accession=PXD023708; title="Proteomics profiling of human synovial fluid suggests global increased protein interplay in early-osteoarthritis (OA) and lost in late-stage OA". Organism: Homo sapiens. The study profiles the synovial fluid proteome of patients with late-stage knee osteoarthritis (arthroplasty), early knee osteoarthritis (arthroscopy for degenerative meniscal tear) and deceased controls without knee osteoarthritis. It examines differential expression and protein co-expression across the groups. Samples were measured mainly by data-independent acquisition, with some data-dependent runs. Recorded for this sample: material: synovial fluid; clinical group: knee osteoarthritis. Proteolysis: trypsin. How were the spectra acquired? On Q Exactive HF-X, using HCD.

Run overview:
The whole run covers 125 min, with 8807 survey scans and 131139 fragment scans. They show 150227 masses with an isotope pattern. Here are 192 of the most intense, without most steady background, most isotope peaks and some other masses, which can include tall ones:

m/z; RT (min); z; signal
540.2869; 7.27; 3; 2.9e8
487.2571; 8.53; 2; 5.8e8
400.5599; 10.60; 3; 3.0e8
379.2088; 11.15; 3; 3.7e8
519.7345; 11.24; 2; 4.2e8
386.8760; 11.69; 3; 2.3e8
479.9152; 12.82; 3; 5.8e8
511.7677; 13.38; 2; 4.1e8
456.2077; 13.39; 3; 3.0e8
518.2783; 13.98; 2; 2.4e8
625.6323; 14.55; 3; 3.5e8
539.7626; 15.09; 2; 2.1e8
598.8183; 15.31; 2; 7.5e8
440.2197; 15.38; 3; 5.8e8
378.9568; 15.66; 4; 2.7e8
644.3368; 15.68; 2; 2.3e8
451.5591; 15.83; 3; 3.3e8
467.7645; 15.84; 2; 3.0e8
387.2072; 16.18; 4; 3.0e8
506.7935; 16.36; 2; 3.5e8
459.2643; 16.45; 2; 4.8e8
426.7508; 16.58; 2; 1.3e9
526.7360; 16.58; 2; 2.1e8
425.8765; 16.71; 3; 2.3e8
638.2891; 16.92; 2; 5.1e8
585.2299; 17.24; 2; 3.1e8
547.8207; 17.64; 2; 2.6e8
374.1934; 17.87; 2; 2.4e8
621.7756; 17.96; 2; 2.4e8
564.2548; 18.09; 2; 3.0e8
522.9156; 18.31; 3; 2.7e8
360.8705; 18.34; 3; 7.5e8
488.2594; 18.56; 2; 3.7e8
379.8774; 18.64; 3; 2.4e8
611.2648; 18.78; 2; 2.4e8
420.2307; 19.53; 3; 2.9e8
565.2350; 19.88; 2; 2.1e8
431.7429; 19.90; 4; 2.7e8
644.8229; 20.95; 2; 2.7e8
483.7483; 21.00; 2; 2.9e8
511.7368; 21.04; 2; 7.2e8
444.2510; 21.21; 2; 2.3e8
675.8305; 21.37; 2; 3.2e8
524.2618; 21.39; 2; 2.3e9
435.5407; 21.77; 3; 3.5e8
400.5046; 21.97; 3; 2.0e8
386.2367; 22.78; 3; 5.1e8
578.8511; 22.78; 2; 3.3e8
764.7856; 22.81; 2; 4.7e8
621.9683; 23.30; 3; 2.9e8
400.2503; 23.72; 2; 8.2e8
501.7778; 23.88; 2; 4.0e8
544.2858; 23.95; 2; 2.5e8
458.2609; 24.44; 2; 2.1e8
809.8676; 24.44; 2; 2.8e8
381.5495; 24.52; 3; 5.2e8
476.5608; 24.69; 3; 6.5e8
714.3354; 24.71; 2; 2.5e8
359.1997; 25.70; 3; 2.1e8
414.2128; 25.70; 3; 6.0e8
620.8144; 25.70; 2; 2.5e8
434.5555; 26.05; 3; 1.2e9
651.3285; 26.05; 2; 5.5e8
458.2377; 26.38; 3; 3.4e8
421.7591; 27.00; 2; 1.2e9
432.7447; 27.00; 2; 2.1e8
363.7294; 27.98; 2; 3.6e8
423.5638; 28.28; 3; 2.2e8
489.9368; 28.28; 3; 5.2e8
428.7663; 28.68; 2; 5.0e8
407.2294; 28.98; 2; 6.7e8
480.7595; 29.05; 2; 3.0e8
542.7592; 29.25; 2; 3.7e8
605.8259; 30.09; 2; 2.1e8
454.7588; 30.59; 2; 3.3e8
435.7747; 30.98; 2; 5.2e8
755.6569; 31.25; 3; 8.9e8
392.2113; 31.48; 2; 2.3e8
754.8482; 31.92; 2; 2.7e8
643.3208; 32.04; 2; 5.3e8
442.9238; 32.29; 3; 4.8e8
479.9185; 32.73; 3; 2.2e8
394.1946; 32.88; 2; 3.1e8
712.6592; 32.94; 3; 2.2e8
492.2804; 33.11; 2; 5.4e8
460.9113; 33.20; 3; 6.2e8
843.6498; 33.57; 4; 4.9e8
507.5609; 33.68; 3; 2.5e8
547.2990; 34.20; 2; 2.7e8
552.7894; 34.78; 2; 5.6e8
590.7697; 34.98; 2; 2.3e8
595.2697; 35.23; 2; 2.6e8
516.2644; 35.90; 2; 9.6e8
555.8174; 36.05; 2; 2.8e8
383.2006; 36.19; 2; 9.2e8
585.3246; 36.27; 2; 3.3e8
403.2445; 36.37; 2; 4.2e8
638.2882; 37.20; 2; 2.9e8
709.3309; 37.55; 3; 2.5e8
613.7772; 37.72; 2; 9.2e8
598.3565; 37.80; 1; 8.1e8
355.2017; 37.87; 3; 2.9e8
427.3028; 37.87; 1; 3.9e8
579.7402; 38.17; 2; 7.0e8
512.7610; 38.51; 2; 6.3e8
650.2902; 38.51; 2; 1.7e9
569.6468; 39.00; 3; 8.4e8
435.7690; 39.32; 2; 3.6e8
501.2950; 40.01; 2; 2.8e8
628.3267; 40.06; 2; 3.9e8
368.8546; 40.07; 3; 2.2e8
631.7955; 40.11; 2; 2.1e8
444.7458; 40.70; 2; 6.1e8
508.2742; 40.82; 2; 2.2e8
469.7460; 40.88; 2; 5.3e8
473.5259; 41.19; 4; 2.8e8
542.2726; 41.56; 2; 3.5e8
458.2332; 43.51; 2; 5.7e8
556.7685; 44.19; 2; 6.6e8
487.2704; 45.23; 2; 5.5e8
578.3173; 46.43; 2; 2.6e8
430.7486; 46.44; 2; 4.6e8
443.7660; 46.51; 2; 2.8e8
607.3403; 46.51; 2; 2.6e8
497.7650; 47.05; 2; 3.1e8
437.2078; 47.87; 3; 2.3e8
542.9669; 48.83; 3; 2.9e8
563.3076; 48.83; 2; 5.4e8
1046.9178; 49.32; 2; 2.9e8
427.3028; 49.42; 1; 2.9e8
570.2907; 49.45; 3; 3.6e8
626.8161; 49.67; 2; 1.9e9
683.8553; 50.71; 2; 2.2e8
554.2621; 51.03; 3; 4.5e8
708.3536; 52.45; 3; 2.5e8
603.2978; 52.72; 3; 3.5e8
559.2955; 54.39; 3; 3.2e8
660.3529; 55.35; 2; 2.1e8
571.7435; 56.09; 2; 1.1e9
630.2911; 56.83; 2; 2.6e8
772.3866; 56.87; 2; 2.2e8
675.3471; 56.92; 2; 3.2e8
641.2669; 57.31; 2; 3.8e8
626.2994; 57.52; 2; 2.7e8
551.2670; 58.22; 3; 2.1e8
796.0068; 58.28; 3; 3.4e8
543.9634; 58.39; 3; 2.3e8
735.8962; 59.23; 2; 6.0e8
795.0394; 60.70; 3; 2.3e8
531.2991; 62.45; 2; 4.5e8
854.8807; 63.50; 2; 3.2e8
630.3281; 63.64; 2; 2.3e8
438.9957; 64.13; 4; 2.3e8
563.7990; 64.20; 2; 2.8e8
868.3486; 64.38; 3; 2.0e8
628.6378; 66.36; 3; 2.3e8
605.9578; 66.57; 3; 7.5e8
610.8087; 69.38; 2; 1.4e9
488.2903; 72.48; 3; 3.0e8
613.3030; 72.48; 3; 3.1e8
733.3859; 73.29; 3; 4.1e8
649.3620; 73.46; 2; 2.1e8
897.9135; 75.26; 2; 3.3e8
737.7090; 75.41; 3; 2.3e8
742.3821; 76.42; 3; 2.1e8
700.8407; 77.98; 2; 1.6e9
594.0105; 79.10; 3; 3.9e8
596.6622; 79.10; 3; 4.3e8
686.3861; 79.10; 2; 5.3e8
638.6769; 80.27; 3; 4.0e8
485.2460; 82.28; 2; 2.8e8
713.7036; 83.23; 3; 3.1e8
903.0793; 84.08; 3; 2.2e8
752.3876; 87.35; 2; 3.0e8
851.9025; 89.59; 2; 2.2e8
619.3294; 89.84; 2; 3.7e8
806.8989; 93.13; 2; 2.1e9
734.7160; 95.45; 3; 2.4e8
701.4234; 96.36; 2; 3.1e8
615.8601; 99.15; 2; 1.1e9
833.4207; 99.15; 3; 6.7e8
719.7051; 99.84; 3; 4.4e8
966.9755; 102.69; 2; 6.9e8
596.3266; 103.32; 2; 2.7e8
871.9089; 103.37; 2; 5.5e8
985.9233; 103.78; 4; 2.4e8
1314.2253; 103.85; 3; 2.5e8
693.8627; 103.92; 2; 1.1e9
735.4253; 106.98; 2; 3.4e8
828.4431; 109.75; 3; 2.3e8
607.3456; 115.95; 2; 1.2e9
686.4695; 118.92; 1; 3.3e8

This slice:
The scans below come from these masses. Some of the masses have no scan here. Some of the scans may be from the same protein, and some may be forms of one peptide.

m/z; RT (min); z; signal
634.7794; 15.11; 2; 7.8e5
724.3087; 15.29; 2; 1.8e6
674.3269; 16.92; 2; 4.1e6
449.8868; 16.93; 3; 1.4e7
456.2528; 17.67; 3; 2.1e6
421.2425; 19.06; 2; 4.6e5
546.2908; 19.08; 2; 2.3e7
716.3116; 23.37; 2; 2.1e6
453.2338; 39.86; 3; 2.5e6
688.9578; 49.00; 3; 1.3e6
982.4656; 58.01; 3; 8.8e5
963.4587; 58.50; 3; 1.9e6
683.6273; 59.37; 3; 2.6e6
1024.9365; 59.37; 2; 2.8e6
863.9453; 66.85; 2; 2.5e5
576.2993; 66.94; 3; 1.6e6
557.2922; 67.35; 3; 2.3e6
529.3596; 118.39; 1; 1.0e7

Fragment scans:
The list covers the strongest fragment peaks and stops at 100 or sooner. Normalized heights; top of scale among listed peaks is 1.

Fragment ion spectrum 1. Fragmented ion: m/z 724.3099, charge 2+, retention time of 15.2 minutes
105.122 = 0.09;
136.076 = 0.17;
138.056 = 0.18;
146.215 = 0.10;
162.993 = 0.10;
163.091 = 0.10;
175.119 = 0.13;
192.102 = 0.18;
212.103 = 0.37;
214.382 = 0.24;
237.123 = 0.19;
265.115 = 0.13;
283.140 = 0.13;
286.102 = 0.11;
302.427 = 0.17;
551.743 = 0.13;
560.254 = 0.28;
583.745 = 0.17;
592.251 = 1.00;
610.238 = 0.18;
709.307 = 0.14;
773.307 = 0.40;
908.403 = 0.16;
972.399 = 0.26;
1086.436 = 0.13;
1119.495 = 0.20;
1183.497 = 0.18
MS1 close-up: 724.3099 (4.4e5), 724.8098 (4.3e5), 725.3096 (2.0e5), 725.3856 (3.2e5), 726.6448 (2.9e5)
Shortlist: {"YTPNAQYC[Carbamidomethyl]QM[Oxidation]R": "confident"}
Annotation:
Y immonium	136.08
y1	175.12
PN internal	212.10
a2	237.12
b2	265.12
PNA internal	283.14
y9-64^2	560.25
y9-17^2	583.75
y9^2	592.25
y4	610.24
y5-64	709.31
y5	773.31
y7-64	908.40
y7	972.40
y8	1086.44
y9-64	1119.50
y9	1183.50

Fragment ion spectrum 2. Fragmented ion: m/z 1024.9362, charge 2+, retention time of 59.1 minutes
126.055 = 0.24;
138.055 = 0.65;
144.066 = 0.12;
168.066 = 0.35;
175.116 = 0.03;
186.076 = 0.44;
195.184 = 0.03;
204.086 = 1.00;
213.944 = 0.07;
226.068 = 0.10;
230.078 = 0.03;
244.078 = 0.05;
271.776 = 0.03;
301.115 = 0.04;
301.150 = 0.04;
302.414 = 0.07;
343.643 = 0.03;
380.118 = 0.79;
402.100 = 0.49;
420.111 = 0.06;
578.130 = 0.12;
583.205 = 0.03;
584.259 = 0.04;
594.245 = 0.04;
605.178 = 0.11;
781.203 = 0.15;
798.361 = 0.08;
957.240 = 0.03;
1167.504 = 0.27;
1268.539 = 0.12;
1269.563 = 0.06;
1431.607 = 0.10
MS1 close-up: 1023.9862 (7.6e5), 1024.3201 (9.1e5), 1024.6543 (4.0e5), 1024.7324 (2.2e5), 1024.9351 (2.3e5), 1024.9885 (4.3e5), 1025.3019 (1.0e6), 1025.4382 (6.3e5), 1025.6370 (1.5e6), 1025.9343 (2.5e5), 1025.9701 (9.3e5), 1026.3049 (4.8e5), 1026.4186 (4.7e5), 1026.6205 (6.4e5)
Shortlist: {"GGDVASMYTPNAQYC[Carbamidomethyl]QMR": "fairly confident"}
Annotation:
y1	175.12
b3	230.08
y9^2	584.26
y4	594.25
y9	1167.50
y10	1268.54
y11	1431.61

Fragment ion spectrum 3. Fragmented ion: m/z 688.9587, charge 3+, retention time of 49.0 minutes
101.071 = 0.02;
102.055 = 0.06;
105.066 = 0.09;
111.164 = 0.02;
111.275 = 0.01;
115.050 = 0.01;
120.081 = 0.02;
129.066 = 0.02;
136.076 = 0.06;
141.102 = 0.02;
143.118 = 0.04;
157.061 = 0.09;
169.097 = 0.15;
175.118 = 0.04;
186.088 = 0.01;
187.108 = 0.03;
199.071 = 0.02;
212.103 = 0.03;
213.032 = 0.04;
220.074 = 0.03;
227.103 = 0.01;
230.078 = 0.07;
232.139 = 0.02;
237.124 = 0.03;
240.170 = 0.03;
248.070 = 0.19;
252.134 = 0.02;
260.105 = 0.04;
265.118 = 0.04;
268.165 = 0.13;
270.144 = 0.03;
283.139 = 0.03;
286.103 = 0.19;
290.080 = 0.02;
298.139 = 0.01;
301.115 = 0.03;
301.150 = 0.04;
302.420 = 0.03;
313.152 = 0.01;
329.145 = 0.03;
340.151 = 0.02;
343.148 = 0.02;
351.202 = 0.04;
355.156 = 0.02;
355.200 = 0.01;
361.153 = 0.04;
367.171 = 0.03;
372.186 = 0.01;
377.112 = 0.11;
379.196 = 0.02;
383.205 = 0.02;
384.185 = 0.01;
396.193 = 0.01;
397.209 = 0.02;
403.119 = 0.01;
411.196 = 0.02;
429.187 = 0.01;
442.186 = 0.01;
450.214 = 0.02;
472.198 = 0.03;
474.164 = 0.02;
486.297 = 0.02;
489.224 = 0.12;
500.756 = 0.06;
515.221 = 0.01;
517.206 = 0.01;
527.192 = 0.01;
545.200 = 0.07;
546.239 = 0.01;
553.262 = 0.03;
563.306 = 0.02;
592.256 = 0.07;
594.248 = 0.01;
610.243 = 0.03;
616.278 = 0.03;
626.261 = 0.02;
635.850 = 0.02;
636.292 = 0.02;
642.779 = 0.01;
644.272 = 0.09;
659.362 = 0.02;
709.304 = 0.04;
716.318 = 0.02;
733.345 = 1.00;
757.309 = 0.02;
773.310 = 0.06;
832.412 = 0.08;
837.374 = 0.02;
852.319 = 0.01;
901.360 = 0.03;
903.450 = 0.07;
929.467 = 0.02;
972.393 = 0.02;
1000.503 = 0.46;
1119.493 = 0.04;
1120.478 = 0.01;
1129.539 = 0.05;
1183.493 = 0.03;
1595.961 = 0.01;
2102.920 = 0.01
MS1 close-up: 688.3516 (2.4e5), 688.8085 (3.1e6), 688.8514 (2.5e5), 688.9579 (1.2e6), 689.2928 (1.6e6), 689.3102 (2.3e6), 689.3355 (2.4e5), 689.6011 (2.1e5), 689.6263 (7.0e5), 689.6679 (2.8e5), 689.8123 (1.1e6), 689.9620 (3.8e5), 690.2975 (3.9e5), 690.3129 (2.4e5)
Relative to scan 2, the neutral mass is about 16.00 Da heavier. Shared peaks include scan 2's b3 and y1. Shifted by that mass, divided by the ion's charge: that scan's y4 to 610.24, y9 to 1183.49, y9^2 to 592.26.
Shortlist: {"GGDVASMYTPNAQYC[Carbamidomethyl]QM[Oxidation]R": "fairly confident"}
Annotation:
Q immonium	101.07
b2	115.05
Y immonium	136.08
y1	175.12
b3	230.08
a4	301.15
b4	329.15
y3	450.21
y9^2	592.26
y4	610.24
y10^2	642.78
y5-64	709.30
y5	773.31
y6	901.36
y7	972.39
y9-64	1119.49
y9	1183.49

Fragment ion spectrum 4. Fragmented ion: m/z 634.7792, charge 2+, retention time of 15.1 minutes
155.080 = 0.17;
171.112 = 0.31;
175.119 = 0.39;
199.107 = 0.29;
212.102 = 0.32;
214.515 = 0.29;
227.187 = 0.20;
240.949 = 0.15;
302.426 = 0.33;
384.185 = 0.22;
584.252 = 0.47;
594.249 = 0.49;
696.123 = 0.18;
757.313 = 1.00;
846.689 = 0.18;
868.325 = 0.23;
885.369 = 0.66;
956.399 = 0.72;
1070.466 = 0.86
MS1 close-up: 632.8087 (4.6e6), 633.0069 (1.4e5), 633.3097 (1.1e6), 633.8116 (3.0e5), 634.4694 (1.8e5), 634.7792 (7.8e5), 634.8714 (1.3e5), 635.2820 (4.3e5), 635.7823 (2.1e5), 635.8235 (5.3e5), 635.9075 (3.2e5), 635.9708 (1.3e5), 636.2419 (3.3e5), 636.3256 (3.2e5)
Against scan 2, the neutral mass is about 780.31 Da lighter. The peaks in common include scan 2's y1, y4 and y9^2.
Shortlist: {"TPNAQYC[Carbamidomethyl]QMR": "confident"}
Annotation:
a2	171.11
y1	175.12
b2	199.11
PN internal	212.10
b4	384.19
y9^2	584.25
y4	594.25
y5	757.31
y6	885.37
y7	956.40
y8	1070.47

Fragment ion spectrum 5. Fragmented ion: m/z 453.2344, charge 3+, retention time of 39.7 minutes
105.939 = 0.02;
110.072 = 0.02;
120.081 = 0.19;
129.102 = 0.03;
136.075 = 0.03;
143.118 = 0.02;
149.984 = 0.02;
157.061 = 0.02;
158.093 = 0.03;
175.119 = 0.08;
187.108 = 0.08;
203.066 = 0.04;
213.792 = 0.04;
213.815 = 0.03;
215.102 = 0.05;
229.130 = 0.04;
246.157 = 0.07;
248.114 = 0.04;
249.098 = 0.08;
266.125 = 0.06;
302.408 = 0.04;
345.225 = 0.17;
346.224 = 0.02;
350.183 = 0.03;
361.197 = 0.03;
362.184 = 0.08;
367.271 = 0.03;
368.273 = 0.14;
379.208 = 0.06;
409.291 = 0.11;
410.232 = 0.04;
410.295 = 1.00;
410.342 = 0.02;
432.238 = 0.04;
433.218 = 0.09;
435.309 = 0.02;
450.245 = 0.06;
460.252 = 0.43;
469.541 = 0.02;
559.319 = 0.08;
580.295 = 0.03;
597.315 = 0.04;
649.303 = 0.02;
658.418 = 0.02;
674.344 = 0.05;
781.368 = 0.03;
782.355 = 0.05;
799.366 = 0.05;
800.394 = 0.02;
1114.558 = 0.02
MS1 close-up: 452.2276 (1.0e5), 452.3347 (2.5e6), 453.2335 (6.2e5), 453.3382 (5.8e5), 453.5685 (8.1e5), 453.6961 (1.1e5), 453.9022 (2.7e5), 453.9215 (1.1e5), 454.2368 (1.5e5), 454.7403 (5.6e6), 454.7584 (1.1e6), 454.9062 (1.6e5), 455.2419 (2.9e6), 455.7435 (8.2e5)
Shortlist: {"QHLAFSDVDVAR": "confident"}
Annotation:
H immonium	110.07
F immonium	120.08
y1-17	158.09
y1	175.12
DV-28 internal	187.11
SD internal	203.07
DV internal	215.10
y2-17	229.13
y2	246.16
b2-18	248.11
b2-17	249.10
b2	266.13
y3	345.23
b3-18	361.20
b3-17	362.18
b3	379.21
b4-18	432.24
b4-17	433.22
b4	450.25
y4	460.25
y5	559.32
b5-17	580.30
b5	597.32
y6	674.34
b7-18	781.37
b7-17	782.36
b7	799.37

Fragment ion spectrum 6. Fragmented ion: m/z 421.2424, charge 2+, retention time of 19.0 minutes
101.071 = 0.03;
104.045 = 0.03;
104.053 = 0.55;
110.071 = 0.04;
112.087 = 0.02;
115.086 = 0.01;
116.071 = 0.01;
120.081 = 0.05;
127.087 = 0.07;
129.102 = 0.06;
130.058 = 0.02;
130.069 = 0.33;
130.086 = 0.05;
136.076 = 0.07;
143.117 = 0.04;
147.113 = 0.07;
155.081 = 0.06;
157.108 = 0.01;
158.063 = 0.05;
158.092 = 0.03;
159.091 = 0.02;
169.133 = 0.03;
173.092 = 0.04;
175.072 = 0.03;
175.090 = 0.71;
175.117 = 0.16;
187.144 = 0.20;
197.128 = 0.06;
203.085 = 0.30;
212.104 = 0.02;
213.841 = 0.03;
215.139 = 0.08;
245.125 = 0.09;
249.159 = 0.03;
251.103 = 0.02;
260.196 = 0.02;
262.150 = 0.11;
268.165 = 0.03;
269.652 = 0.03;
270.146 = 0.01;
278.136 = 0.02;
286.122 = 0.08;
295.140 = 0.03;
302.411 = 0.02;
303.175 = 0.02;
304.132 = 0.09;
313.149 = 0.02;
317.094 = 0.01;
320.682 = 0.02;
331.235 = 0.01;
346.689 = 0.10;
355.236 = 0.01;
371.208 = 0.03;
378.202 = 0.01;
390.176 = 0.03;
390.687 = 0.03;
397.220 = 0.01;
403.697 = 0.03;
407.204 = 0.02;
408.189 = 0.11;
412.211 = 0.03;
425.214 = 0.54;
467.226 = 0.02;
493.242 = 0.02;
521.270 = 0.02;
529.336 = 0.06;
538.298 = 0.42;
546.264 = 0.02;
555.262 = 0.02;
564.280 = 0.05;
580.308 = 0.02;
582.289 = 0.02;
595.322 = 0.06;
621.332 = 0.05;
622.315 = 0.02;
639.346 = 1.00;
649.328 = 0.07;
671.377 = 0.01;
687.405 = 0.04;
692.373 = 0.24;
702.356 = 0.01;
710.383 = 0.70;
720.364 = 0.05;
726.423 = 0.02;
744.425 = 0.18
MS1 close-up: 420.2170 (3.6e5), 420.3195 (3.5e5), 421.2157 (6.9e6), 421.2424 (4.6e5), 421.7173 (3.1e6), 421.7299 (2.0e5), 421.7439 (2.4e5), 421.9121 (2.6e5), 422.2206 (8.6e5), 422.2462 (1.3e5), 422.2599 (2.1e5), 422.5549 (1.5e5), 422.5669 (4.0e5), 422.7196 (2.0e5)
Shortlist: {"PGGTPTAIK": "fairly confident"}
Annotation:
a2	127.09
y1-18	129.10
y1-17	130.09
y1	147.11
b2	155.08
b3	212.10
y2	260.20
b4-18	295.14
b4	313.15
y3	331.24
b6-18	493.24
y5	529.34
b7-18	564.28
b7	582.29
y7	687.41
y8-18	726.42
y8	744.43

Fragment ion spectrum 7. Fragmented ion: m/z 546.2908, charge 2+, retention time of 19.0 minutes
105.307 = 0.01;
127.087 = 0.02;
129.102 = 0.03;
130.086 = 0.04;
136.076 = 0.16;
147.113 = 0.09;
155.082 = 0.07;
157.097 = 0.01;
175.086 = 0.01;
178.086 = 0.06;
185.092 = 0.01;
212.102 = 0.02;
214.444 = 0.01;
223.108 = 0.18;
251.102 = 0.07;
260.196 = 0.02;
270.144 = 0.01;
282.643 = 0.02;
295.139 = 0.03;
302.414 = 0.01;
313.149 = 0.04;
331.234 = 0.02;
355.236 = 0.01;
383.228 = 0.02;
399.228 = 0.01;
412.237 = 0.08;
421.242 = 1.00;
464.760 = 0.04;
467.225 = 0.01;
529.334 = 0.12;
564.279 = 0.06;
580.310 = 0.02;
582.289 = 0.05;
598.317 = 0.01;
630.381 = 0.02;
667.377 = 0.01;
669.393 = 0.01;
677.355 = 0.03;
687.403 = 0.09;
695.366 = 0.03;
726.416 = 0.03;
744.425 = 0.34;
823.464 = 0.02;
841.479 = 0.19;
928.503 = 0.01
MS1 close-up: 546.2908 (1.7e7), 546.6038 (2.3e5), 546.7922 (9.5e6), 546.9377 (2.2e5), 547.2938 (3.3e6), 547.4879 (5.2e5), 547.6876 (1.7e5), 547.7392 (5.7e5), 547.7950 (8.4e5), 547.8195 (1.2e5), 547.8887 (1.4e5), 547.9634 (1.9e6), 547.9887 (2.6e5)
Compared with scan 6, the neutral mass is about 250.10 Da heavier. The two peak together, so the shorter may have broken off the longer in the ion source. Recurring here: that scan's y1, y2, y3, y5, y7 and y8.
Shortlist: {"YSPGGTPTAIK": "confident"}
Annotation:
PG-28 internal	127.09
y1-18	129.10
y1-17	130.09
Y immonium	136.08
y1	147.11
PG internal	155.08
SP-28 internal	157.10
SP internal	185.09
PGG internal	212.10
a2	223.11
b2	251.10
y2	260.20
PTA internal	270.14
PGGT internal	313.15
y3	331.23
PTAI internal	383.23
y9-18^2	412.24
y9^2	421.24
y10^2	464.76
y5	529.33
y6	630.38
y7-18	669.39
y7	687.40
y8-18	726.42
y8	744.43
y9-18	823.46
y9	841.48
y10	928.50

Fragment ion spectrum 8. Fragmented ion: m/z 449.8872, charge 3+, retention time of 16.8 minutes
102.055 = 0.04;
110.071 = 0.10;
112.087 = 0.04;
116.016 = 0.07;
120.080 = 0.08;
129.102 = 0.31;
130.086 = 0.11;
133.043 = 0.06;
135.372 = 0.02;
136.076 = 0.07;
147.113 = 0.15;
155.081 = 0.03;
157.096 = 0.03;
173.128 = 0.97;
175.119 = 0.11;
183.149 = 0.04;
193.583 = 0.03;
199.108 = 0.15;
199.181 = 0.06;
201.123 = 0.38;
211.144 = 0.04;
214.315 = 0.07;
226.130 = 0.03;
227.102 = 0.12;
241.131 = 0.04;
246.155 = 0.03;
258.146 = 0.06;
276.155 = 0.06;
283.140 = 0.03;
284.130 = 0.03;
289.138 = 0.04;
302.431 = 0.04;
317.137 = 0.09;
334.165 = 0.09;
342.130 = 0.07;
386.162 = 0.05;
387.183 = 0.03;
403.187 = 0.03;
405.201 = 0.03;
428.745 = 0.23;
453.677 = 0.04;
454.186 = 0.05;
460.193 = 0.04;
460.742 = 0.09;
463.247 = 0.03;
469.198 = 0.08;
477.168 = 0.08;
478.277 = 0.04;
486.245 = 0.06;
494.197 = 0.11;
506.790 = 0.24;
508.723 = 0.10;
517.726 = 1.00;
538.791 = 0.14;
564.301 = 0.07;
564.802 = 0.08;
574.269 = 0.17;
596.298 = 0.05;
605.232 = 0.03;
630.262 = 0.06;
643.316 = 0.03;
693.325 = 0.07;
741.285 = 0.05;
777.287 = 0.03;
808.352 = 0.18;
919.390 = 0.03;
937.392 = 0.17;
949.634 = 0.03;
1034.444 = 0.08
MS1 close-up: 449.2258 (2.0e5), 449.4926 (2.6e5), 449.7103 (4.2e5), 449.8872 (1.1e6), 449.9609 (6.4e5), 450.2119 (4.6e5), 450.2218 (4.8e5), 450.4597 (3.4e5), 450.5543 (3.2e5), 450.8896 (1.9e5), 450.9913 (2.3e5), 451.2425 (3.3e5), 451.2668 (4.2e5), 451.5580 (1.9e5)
Shortlist: {"SLLPEDC[Carbamidomethyl]KEEK": "confident"}
Annotation:
E immonium	102.06
y1-18	129.10
y1-17	130.09
C(cam) immonium	133.04
y1	147.11
a2	173.13
LP-28 internal	183.15
PE-28 internal	199.11
b2	201.12
LP internal	211.14
PE internal	227.10
y2-18	258.15
y2	276.16
PED internal	342.13
y3-18	387.18
y3	405.20
y7-18^2	460.19
y7^2	469.20
y8-18^2	508.72
y8^2	517.73
y9^2	574.27
y5	693.33
y6	808.35
y7-18	919.39
y7	937.39
y8	1034.44

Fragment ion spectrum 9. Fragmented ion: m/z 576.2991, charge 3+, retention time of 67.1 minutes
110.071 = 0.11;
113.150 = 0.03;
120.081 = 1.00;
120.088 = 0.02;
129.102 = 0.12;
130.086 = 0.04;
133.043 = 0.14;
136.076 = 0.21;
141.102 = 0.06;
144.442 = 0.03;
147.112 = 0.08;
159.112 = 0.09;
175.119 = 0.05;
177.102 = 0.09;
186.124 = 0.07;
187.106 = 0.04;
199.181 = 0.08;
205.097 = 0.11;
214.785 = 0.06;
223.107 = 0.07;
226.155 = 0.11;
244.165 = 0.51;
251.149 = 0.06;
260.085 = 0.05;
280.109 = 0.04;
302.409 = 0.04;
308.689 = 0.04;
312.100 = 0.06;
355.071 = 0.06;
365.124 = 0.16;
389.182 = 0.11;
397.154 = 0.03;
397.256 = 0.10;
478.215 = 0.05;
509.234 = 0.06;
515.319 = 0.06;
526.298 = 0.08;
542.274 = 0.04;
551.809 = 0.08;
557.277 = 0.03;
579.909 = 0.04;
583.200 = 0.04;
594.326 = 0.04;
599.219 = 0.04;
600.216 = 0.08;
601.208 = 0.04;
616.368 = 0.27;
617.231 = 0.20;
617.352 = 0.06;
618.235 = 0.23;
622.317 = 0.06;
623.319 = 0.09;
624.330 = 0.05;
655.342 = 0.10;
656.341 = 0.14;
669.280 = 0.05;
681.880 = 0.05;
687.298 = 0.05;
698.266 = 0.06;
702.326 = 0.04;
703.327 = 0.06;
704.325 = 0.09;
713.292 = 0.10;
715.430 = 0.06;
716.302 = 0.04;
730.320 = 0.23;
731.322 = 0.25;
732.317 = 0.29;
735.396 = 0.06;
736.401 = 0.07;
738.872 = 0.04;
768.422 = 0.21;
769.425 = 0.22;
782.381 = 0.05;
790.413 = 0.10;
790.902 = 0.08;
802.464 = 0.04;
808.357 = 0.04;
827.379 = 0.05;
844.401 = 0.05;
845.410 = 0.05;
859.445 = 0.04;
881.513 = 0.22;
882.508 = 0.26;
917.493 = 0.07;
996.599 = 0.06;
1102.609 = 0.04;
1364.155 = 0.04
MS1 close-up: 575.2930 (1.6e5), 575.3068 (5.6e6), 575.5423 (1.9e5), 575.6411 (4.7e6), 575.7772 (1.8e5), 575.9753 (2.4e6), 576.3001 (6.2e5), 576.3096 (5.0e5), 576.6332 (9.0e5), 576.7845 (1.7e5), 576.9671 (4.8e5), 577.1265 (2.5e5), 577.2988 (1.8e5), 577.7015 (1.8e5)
Shortlist: {"FGC[Carbamidomethyl]FLK[Carbamidomethyl]DSVTGTLPK": "fairly confident"}
Annotation:
F immonium	120.08
y1-18	129.10
y1-17	130.09
C(cam) immonium	133.04
y1	147.11
a2	177.10
b2	205.10
y2-18	226.16
y2	244.17
y6^2	308.69
b3	365.12
GC[Carbamidomethyl]FL internal	478.22
y5	515.32
y10^2	551.81
y6	616.37
y12^2	681.88
y7	715.43
b14-17^2	782.38
y14^2	790.41
b14^2	790.90
y8	802.46
y9	917.49
y10	1102.61

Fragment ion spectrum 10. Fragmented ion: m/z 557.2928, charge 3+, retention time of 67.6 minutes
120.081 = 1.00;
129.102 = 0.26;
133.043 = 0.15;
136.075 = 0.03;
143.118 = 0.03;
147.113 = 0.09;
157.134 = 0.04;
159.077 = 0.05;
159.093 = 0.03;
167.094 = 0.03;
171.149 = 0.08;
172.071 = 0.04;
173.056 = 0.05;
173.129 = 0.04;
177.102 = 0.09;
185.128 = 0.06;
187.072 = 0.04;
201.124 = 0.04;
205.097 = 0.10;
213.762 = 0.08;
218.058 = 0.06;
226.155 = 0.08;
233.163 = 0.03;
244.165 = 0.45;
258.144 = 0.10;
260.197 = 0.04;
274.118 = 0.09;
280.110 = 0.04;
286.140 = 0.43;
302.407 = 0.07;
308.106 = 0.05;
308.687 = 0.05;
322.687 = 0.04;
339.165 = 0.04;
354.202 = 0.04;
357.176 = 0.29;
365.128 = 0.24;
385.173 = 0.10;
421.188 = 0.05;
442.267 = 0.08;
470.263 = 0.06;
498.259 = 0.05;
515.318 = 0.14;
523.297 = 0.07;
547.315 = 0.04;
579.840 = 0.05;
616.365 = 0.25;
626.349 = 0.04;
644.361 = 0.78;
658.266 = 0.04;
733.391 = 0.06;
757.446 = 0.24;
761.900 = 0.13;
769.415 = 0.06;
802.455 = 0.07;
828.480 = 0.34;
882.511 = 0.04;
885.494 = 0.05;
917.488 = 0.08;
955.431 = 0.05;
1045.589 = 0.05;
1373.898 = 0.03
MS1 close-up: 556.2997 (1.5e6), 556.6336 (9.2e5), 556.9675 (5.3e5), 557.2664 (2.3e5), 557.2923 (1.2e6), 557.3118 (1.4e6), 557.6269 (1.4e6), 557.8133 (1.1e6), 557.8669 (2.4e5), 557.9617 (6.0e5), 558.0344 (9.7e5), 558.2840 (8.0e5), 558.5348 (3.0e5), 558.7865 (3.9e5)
Against scan 9, the neutral mass is about 57.02 Da lighter. The peaks in common include that scan's b2, b3, y1, y2, y5, y6, y6^2 and y9. Shifted by that mass, divided by the ion's charge: scan 9's y10 to 1045.59, y10^2 to 523.30, y14^2 to 761.90.
Shortlist: {"FGC[Carbamidomethyl]FLKDSVTGTLPK": "confident"}
Annotation:
F immonium	120.08
y1-18	129.10
C(cam) immonium	133.04
y1	147.11
TG internal	159.08
VT-28 internal	173.13
a2	177.10
VT internal	201.12
b2	205.10
GC[Carbamidomethyl] internal	218.06
y2-18	226.16
y2	244.17
VTG internal	258.14
C[Carbamidomethyl]F-28 internal	280.11
C[Carbamidomethyl]F internal	308.11
y6^2	308.69
b3	365.13
C[Carbamidomethyl]FL internal	421.19
y5	515.32
y10^2	523.30
y11^2	579.84
y6	616.37
y13^2	733.39
y14^2	761.90
y9	917.49
b8	955.43
y10	1045.59
Likely also present: DGLALPSAELK [z=2] - b2 173.06, y2 260.20, b3 286.14, b4 357.18, b5 470.26, y6 644.36, y7 757.45, y8 828.48

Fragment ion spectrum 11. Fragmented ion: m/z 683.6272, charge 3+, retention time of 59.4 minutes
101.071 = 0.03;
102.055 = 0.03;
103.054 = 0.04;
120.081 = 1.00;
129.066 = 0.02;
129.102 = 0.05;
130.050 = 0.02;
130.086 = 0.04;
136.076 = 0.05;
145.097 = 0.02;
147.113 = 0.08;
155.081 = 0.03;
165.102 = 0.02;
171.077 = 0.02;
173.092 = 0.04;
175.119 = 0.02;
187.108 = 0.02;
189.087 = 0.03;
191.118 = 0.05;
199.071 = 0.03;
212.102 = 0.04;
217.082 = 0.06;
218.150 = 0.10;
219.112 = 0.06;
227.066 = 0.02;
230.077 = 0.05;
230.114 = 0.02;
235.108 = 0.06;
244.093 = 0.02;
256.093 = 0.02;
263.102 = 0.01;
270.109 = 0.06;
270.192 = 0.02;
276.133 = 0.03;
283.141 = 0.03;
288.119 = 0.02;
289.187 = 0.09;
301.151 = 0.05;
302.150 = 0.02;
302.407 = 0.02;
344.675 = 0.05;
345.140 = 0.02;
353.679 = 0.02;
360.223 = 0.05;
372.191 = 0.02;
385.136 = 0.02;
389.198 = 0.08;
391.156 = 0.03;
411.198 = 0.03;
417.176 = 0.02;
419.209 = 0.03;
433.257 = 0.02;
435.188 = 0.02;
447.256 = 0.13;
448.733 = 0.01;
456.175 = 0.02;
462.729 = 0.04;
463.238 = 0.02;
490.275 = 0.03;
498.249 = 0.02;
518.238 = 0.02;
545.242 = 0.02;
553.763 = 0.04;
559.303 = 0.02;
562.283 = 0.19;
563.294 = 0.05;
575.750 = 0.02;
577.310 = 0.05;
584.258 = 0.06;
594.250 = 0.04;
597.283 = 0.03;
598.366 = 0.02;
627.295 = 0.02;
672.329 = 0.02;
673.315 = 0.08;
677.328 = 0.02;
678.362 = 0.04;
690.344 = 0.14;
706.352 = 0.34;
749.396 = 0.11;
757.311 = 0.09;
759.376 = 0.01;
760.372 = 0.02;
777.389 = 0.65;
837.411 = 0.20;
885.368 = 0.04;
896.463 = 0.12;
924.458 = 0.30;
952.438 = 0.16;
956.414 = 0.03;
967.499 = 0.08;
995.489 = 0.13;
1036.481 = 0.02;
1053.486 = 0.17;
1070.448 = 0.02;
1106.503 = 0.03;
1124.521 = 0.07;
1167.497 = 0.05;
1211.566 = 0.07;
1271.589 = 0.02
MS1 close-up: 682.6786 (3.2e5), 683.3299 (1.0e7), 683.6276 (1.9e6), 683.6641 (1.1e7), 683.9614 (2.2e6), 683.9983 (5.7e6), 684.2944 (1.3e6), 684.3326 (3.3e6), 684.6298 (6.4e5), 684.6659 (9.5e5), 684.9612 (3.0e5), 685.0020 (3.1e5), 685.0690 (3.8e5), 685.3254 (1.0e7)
The same neutral mass as scan 2, in a different charge state and at about the same time. The peaks in common include that scan's b3, y1, y4, y9 and y9^2.
Shortlist: {"GGDVASMYTPNAQYC[Carbamidomethyl]QMR": "fairly confident"}
Annotation:
Q immonium	101.07
Y immonium	136.08
y1	175.12
b3	230.08
y9^2	584.26
y4	594.25
y5	757.31
y6	885.37
y7	956.41
y8	1070.45
y9	1167.50
Likely also present: RLYGSEAFATDFQDSAAAK [z=3] - y1 147.11, y2 218.15, b2 270.19, y3 289.19, y4 360.22, b3 433.26, y5 447.26, b4 490.28, y6 562.28, b5 577.31, y7 690.34, b6 706.35, b7 777.39, y8 837.41, b8 924.46, y9 952.44, b9 995.49, y10 1053.49, y11 1124.52, b11 1211.57, y12 1271.59

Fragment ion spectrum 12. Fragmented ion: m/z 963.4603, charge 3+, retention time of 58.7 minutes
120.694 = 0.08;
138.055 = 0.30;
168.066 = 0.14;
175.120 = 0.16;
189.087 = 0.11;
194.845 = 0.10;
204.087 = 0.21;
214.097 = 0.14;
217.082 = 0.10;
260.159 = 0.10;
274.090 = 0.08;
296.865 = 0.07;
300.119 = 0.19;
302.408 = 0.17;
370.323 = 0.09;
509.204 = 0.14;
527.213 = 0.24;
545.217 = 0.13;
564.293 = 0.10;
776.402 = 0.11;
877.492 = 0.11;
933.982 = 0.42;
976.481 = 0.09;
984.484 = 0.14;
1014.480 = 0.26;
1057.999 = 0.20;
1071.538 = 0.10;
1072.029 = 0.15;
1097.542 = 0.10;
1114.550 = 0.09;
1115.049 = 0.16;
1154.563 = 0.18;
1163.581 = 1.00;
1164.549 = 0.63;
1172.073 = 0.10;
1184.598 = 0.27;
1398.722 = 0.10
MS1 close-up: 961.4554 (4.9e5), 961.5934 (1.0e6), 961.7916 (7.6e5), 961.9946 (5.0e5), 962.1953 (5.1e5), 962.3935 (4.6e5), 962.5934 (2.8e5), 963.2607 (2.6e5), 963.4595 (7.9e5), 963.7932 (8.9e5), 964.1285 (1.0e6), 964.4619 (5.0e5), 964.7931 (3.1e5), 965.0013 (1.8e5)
Shortlist: {"TSESGTPSSSTPQENTISGYSLLTC[Carbamidomethyl]KR": "fairly confident"}
Annotation:
y1	175.12
b2	189.09
SE internal	217.08
b3-18	300.12
b6-18	545.22
y4	564.29
y7	877.49
y16^2	933.98
y17^2	984.48
y19^2	1071.54
y20^2	1115.05
y21-18^2	1154.56
y21^2	1163.58
y10	1184.60
y12	1398.72

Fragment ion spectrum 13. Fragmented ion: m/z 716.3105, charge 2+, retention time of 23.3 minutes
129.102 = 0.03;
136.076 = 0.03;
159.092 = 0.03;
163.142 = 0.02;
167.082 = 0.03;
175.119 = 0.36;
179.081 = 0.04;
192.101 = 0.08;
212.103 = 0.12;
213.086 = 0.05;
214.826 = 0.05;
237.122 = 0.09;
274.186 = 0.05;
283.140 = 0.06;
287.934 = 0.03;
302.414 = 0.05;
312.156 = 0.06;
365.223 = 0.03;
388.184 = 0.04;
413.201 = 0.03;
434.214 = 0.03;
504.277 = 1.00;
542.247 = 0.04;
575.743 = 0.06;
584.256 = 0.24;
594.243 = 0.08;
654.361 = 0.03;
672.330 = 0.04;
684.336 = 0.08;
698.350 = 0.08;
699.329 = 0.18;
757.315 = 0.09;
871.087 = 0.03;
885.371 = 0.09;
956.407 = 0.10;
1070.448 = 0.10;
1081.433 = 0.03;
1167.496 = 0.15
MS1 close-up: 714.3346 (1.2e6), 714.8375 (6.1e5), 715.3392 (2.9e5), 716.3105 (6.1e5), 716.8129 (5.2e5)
Against scan 1, the neutral mass is about 16.00 Da lighter. The peaks in common include scan 1's y1. Shifted by that mass: that scan's y4 to 594.24, y5 to 757.32, y7 to 956.41, y8 to 1070.45, y9 to 1167.50.
Shortlist: {"YTPNAQYC[Carbamidomethyl]QMR": "confident"}
Annotation:
Y immonium	136.08
y1	175.12
a2	237.12
PNA internal	283.14
y3	434.21
y9-17^2	575.74
y9^2	584.26
y4	594.24
y5	757.32
y6	885.37
y7	956.41
y8	1070.45
y9	1167.50

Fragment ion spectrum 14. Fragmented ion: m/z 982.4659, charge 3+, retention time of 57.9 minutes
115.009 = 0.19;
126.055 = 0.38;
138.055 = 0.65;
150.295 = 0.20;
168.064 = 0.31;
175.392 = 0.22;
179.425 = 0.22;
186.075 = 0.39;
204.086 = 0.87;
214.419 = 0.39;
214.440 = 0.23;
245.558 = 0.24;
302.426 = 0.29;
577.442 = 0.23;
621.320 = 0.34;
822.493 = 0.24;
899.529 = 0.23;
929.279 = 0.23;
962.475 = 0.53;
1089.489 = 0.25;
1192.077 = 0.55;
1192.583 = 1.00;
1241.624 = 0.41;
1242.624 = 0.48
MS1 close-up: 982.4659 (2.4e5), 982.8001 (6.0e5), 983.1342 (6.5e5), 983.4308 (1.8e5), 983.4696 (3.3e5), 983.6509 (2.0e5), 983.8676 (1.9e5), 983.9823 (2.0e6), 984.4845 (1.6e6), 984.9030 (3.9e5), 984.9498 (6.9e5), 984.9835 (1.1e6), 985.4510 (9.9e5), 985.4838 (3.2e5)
Shortlist: {"TSESGTPSSSTPQENTISGYSLLTC[Carbamidomethyl]K[Carbamidomethyl]R": "doubtful"}
Annotation:
y4	621.32
y16^2	962.48
y21^2	1192.08
y21^2 isotope	1192.58
y10	1241.62
y22^2	1242.62

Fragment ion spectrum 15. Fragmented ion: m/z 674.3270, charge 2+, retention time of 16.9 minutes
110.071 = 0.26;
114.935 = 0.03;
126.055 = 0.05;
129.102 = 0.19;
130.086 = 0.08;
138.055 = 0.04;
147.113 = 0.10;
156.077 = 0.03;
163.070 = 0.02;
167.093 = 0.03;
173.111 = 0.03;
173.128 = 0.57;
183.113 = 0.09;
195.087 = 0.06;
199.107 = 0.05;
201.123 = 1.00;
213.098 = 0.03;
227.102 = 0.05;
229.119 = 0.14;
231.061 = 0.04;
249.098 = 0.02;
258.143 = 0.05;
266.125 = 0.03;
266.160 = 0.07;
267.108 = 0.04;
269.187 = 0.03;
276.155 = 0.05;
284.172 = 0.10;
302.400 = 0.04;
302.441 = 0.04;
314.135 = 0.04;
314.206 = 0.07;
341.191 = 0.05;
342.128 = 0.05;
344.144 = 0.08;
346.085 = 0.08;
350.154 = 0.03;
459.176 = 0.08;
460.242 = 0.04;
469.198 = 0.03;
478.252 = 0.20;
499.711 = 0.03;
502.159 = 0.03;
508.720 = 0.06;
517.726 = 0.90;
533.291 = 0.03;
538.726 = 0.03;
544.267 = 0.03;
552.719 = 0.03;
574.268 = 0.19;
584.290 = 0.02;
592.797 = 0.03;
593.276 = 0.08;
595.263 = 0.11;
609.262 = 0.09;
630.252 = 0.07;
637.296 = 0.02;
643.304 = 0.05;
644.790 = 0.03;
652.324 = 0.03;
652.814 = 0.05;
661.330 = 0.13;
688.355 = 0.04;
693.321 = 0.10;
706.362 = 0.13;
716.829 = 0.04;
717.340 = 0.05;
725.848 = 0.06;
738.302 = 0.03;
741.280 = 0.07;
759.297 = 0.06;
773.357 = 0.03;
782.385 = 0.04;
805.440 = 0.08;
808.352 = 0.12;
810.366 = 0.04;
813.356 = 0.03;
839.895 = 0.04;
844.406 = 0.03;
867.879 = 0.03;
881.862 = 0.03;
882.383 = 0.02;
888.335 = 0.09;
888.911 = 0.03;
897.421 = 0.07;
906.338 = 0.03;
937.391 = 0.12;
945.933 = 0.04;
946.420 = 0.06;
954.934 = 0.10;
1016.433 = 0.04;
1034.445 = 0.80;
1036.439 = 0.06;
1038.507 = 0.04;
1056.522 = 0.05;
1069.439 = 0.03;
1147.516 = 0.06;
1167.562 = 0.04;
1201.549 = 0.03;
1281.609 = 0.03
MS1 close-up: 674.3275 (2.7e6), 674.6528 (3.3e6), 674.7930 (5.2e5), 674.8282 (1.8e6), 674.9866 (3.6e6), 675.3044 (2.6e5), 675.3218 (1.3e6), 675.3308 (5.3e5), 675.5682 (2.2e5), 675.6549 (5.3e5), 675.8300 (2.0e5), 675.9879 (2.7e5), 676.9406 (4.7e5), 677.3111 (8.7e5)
The same neutral mass as scan 8, in a different charge state and at about the same time. Shared peaks include that scan's y2, y5, y6, y7, y7^2, y8, y8^2 and y9^2.
Shortlist: {"SLLPEDC[Carbamidomethyl]KEEK": "confident"}
Annotation:
y1-18	129.10
y1-17	130.09
y1	147.11
a2	173.13
b2-18	183.11
PE-28 internal	199.11
b2	201.12
PE internal	227.10
y2-18	258.14
y2	276.16
b3	314.21
PED internal	342.13
y7^2	469.20
PEDC[Carbamidomethyl] internal	502.16
y8-18^2	508.72
y8^2	517.73
y4	533.29
y9^2	574.27
PEDC[Carbamidomethyl]K internal	630.25
y5	693.32
PEDC[Carbamidomethyl]KE internal	759.30
y6	808.35
y7	937.39
y8-18	1016.43
y8	1034.45
y9	1147.52
b10	1201.55

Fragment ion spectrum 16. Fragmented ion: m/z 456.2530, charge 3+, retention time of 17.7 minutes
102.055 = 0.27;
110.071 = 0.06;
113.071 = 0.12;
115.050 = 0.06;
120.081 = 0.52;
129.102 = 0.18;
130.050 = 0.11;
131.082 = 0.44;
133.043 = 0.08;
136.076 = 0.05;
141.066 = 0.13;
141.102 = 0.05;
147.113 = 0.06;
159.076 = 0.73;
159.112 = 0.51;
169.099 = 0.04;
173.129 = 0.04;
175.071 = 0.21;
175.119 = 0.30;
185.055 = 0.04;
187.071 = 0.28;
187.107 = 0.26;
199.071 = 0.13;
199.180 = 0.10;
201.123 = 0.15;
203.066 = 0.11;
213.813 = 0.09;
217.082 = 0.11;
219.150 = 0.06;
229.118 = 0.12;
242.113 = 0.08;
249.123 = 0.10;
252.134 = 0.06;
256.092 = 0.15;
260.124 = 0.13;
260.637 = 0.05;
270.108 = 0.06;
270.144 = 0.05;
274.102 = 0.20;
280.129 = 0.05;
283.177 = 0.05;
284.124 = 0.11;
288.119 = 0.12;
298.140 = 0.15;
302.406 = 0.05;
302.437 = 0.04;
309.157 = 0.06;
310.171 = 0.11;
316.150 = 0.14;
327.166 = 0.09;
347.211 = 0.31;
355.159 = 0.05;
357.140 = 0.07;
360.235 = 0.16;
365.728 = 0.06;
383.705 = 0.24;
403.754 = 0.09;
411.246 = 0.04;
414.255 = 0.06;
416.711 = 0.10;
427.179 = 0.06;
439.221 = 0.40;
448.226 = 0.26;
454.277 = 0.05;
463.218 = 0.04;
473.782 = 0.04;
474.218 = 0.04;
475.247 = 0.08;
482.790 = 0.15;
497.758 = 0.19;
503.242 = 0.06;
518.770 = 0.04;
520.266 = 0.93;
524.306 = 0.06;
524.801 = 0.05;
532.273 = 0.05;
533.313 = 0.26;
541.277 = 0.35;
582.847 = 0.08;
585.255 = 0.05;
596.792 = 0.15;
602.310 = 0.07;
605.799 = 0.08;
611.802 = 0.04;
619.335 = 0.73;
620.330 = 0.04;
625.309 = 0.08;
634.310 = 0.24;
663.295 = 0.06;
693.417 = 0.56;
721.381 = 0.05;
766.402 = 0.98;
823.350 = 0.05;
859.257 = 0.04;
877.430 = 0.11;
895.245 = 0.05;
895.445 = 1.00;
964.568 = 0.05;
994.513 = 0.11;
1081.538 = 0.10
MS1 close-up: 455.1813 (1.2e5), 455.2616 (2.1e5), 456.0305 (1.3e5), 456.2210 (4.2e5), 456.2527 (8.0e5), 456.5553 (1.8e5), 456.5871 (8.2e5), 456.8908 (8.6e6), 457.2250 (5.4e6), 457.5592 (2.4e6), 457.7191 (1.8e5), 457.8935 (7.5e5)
Shortlist: {"DSVTGTLPK[Carbamidomethyl]VHR": "leaning"}
Annotation:
H immonium	110.07
a2	175.07
y1	175.12
b2-18	185.06
b2	203.07
b3-18	284.12
y5^2	347.21
y6^2	403.75
y3	411.25
y7^2	454.28
y8-18^2	473.78
y8^2	482.79
y9-18^2	524.31
y9-17^2	524.80
y9^2	533.31
y10^2	582.85
y5	693.42
y8	964.57

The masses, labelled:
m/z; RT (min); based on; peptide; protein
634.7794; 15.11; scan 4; TPNAQYC[Carbamidomethyl]QMR; KLKB1
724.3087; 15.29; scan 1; YTPNAQYC[Carbamidomethyl]QM[Oxidation]R; KLKB1
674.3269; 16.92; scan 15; SLLPEDC[Carbamidomethyl]KEEK; KLKB1
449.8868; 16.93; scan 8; SLLPEDC[Carbamidomethyl]KEEK; KLKB1
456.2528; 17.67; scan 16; DSVTGTLPK[Carbamidomethyl]VHR (uncertain); KLKB1, if the peptide is right
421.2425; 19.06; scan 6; PGGTPTAIK; KLKB1
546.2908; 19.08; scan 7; YSPGGTPTAIK; KLKB1
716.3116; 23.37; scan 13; YTPNAQYC[Carbamidomethyl]QMR; KLKB1
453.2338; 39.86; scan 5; QHLAFSDVDVAR; KLKB1
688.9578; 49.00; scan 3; GGDVASMYTPNAQYC[Carbamidomethyl]QM[Oxidation]R; KLKB1
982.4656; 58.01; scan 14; TSESGTPSSSTPQENTISGYSLLTC[Carbamidomethyl]K[Carbamidomethyl]R (only a guess); KLKB1, if the peptide is right
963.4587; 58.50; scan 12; TSESGTPSSSTPQENTISGYSLLTC[Carbamidomethyl]KR; KLKB1
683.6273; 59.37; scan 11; GGDVASMYTPNAQYC[Carbamidomethyl]QMR; KLKB1
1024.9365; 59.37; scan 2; GGDVASMYTPNAQYC[Carbamidomethyl]QMR; KLKB1
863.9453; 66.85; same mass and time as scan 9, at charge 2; FGC[Carbamidomethyl]FLK[Carbamidomethyl]DSVTGTLPK; KLKB1
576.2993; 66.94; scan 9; FGC[Carbamidomethyl]FLK[Carbamidomethyl]DSVTGTLPK; KLKB1
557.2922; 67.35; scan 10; FGC[Carbamidomethyl]FLKDSVTGTLPK; KLKB1
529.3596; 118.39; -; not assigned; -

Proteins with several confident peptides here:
- Scans 1, 2, 3, 4, 5, 6, 7, 8, 9, 10, 11, 12, 13 and 15: 9 peptides of Plasma kallikrein (KLKB1, P03952). These scans cover residues 33-50, 75-89, 170-180, 207-218, 260-286 and 334-344 of its 638 residues. Scans 14 and 16 may belong here too.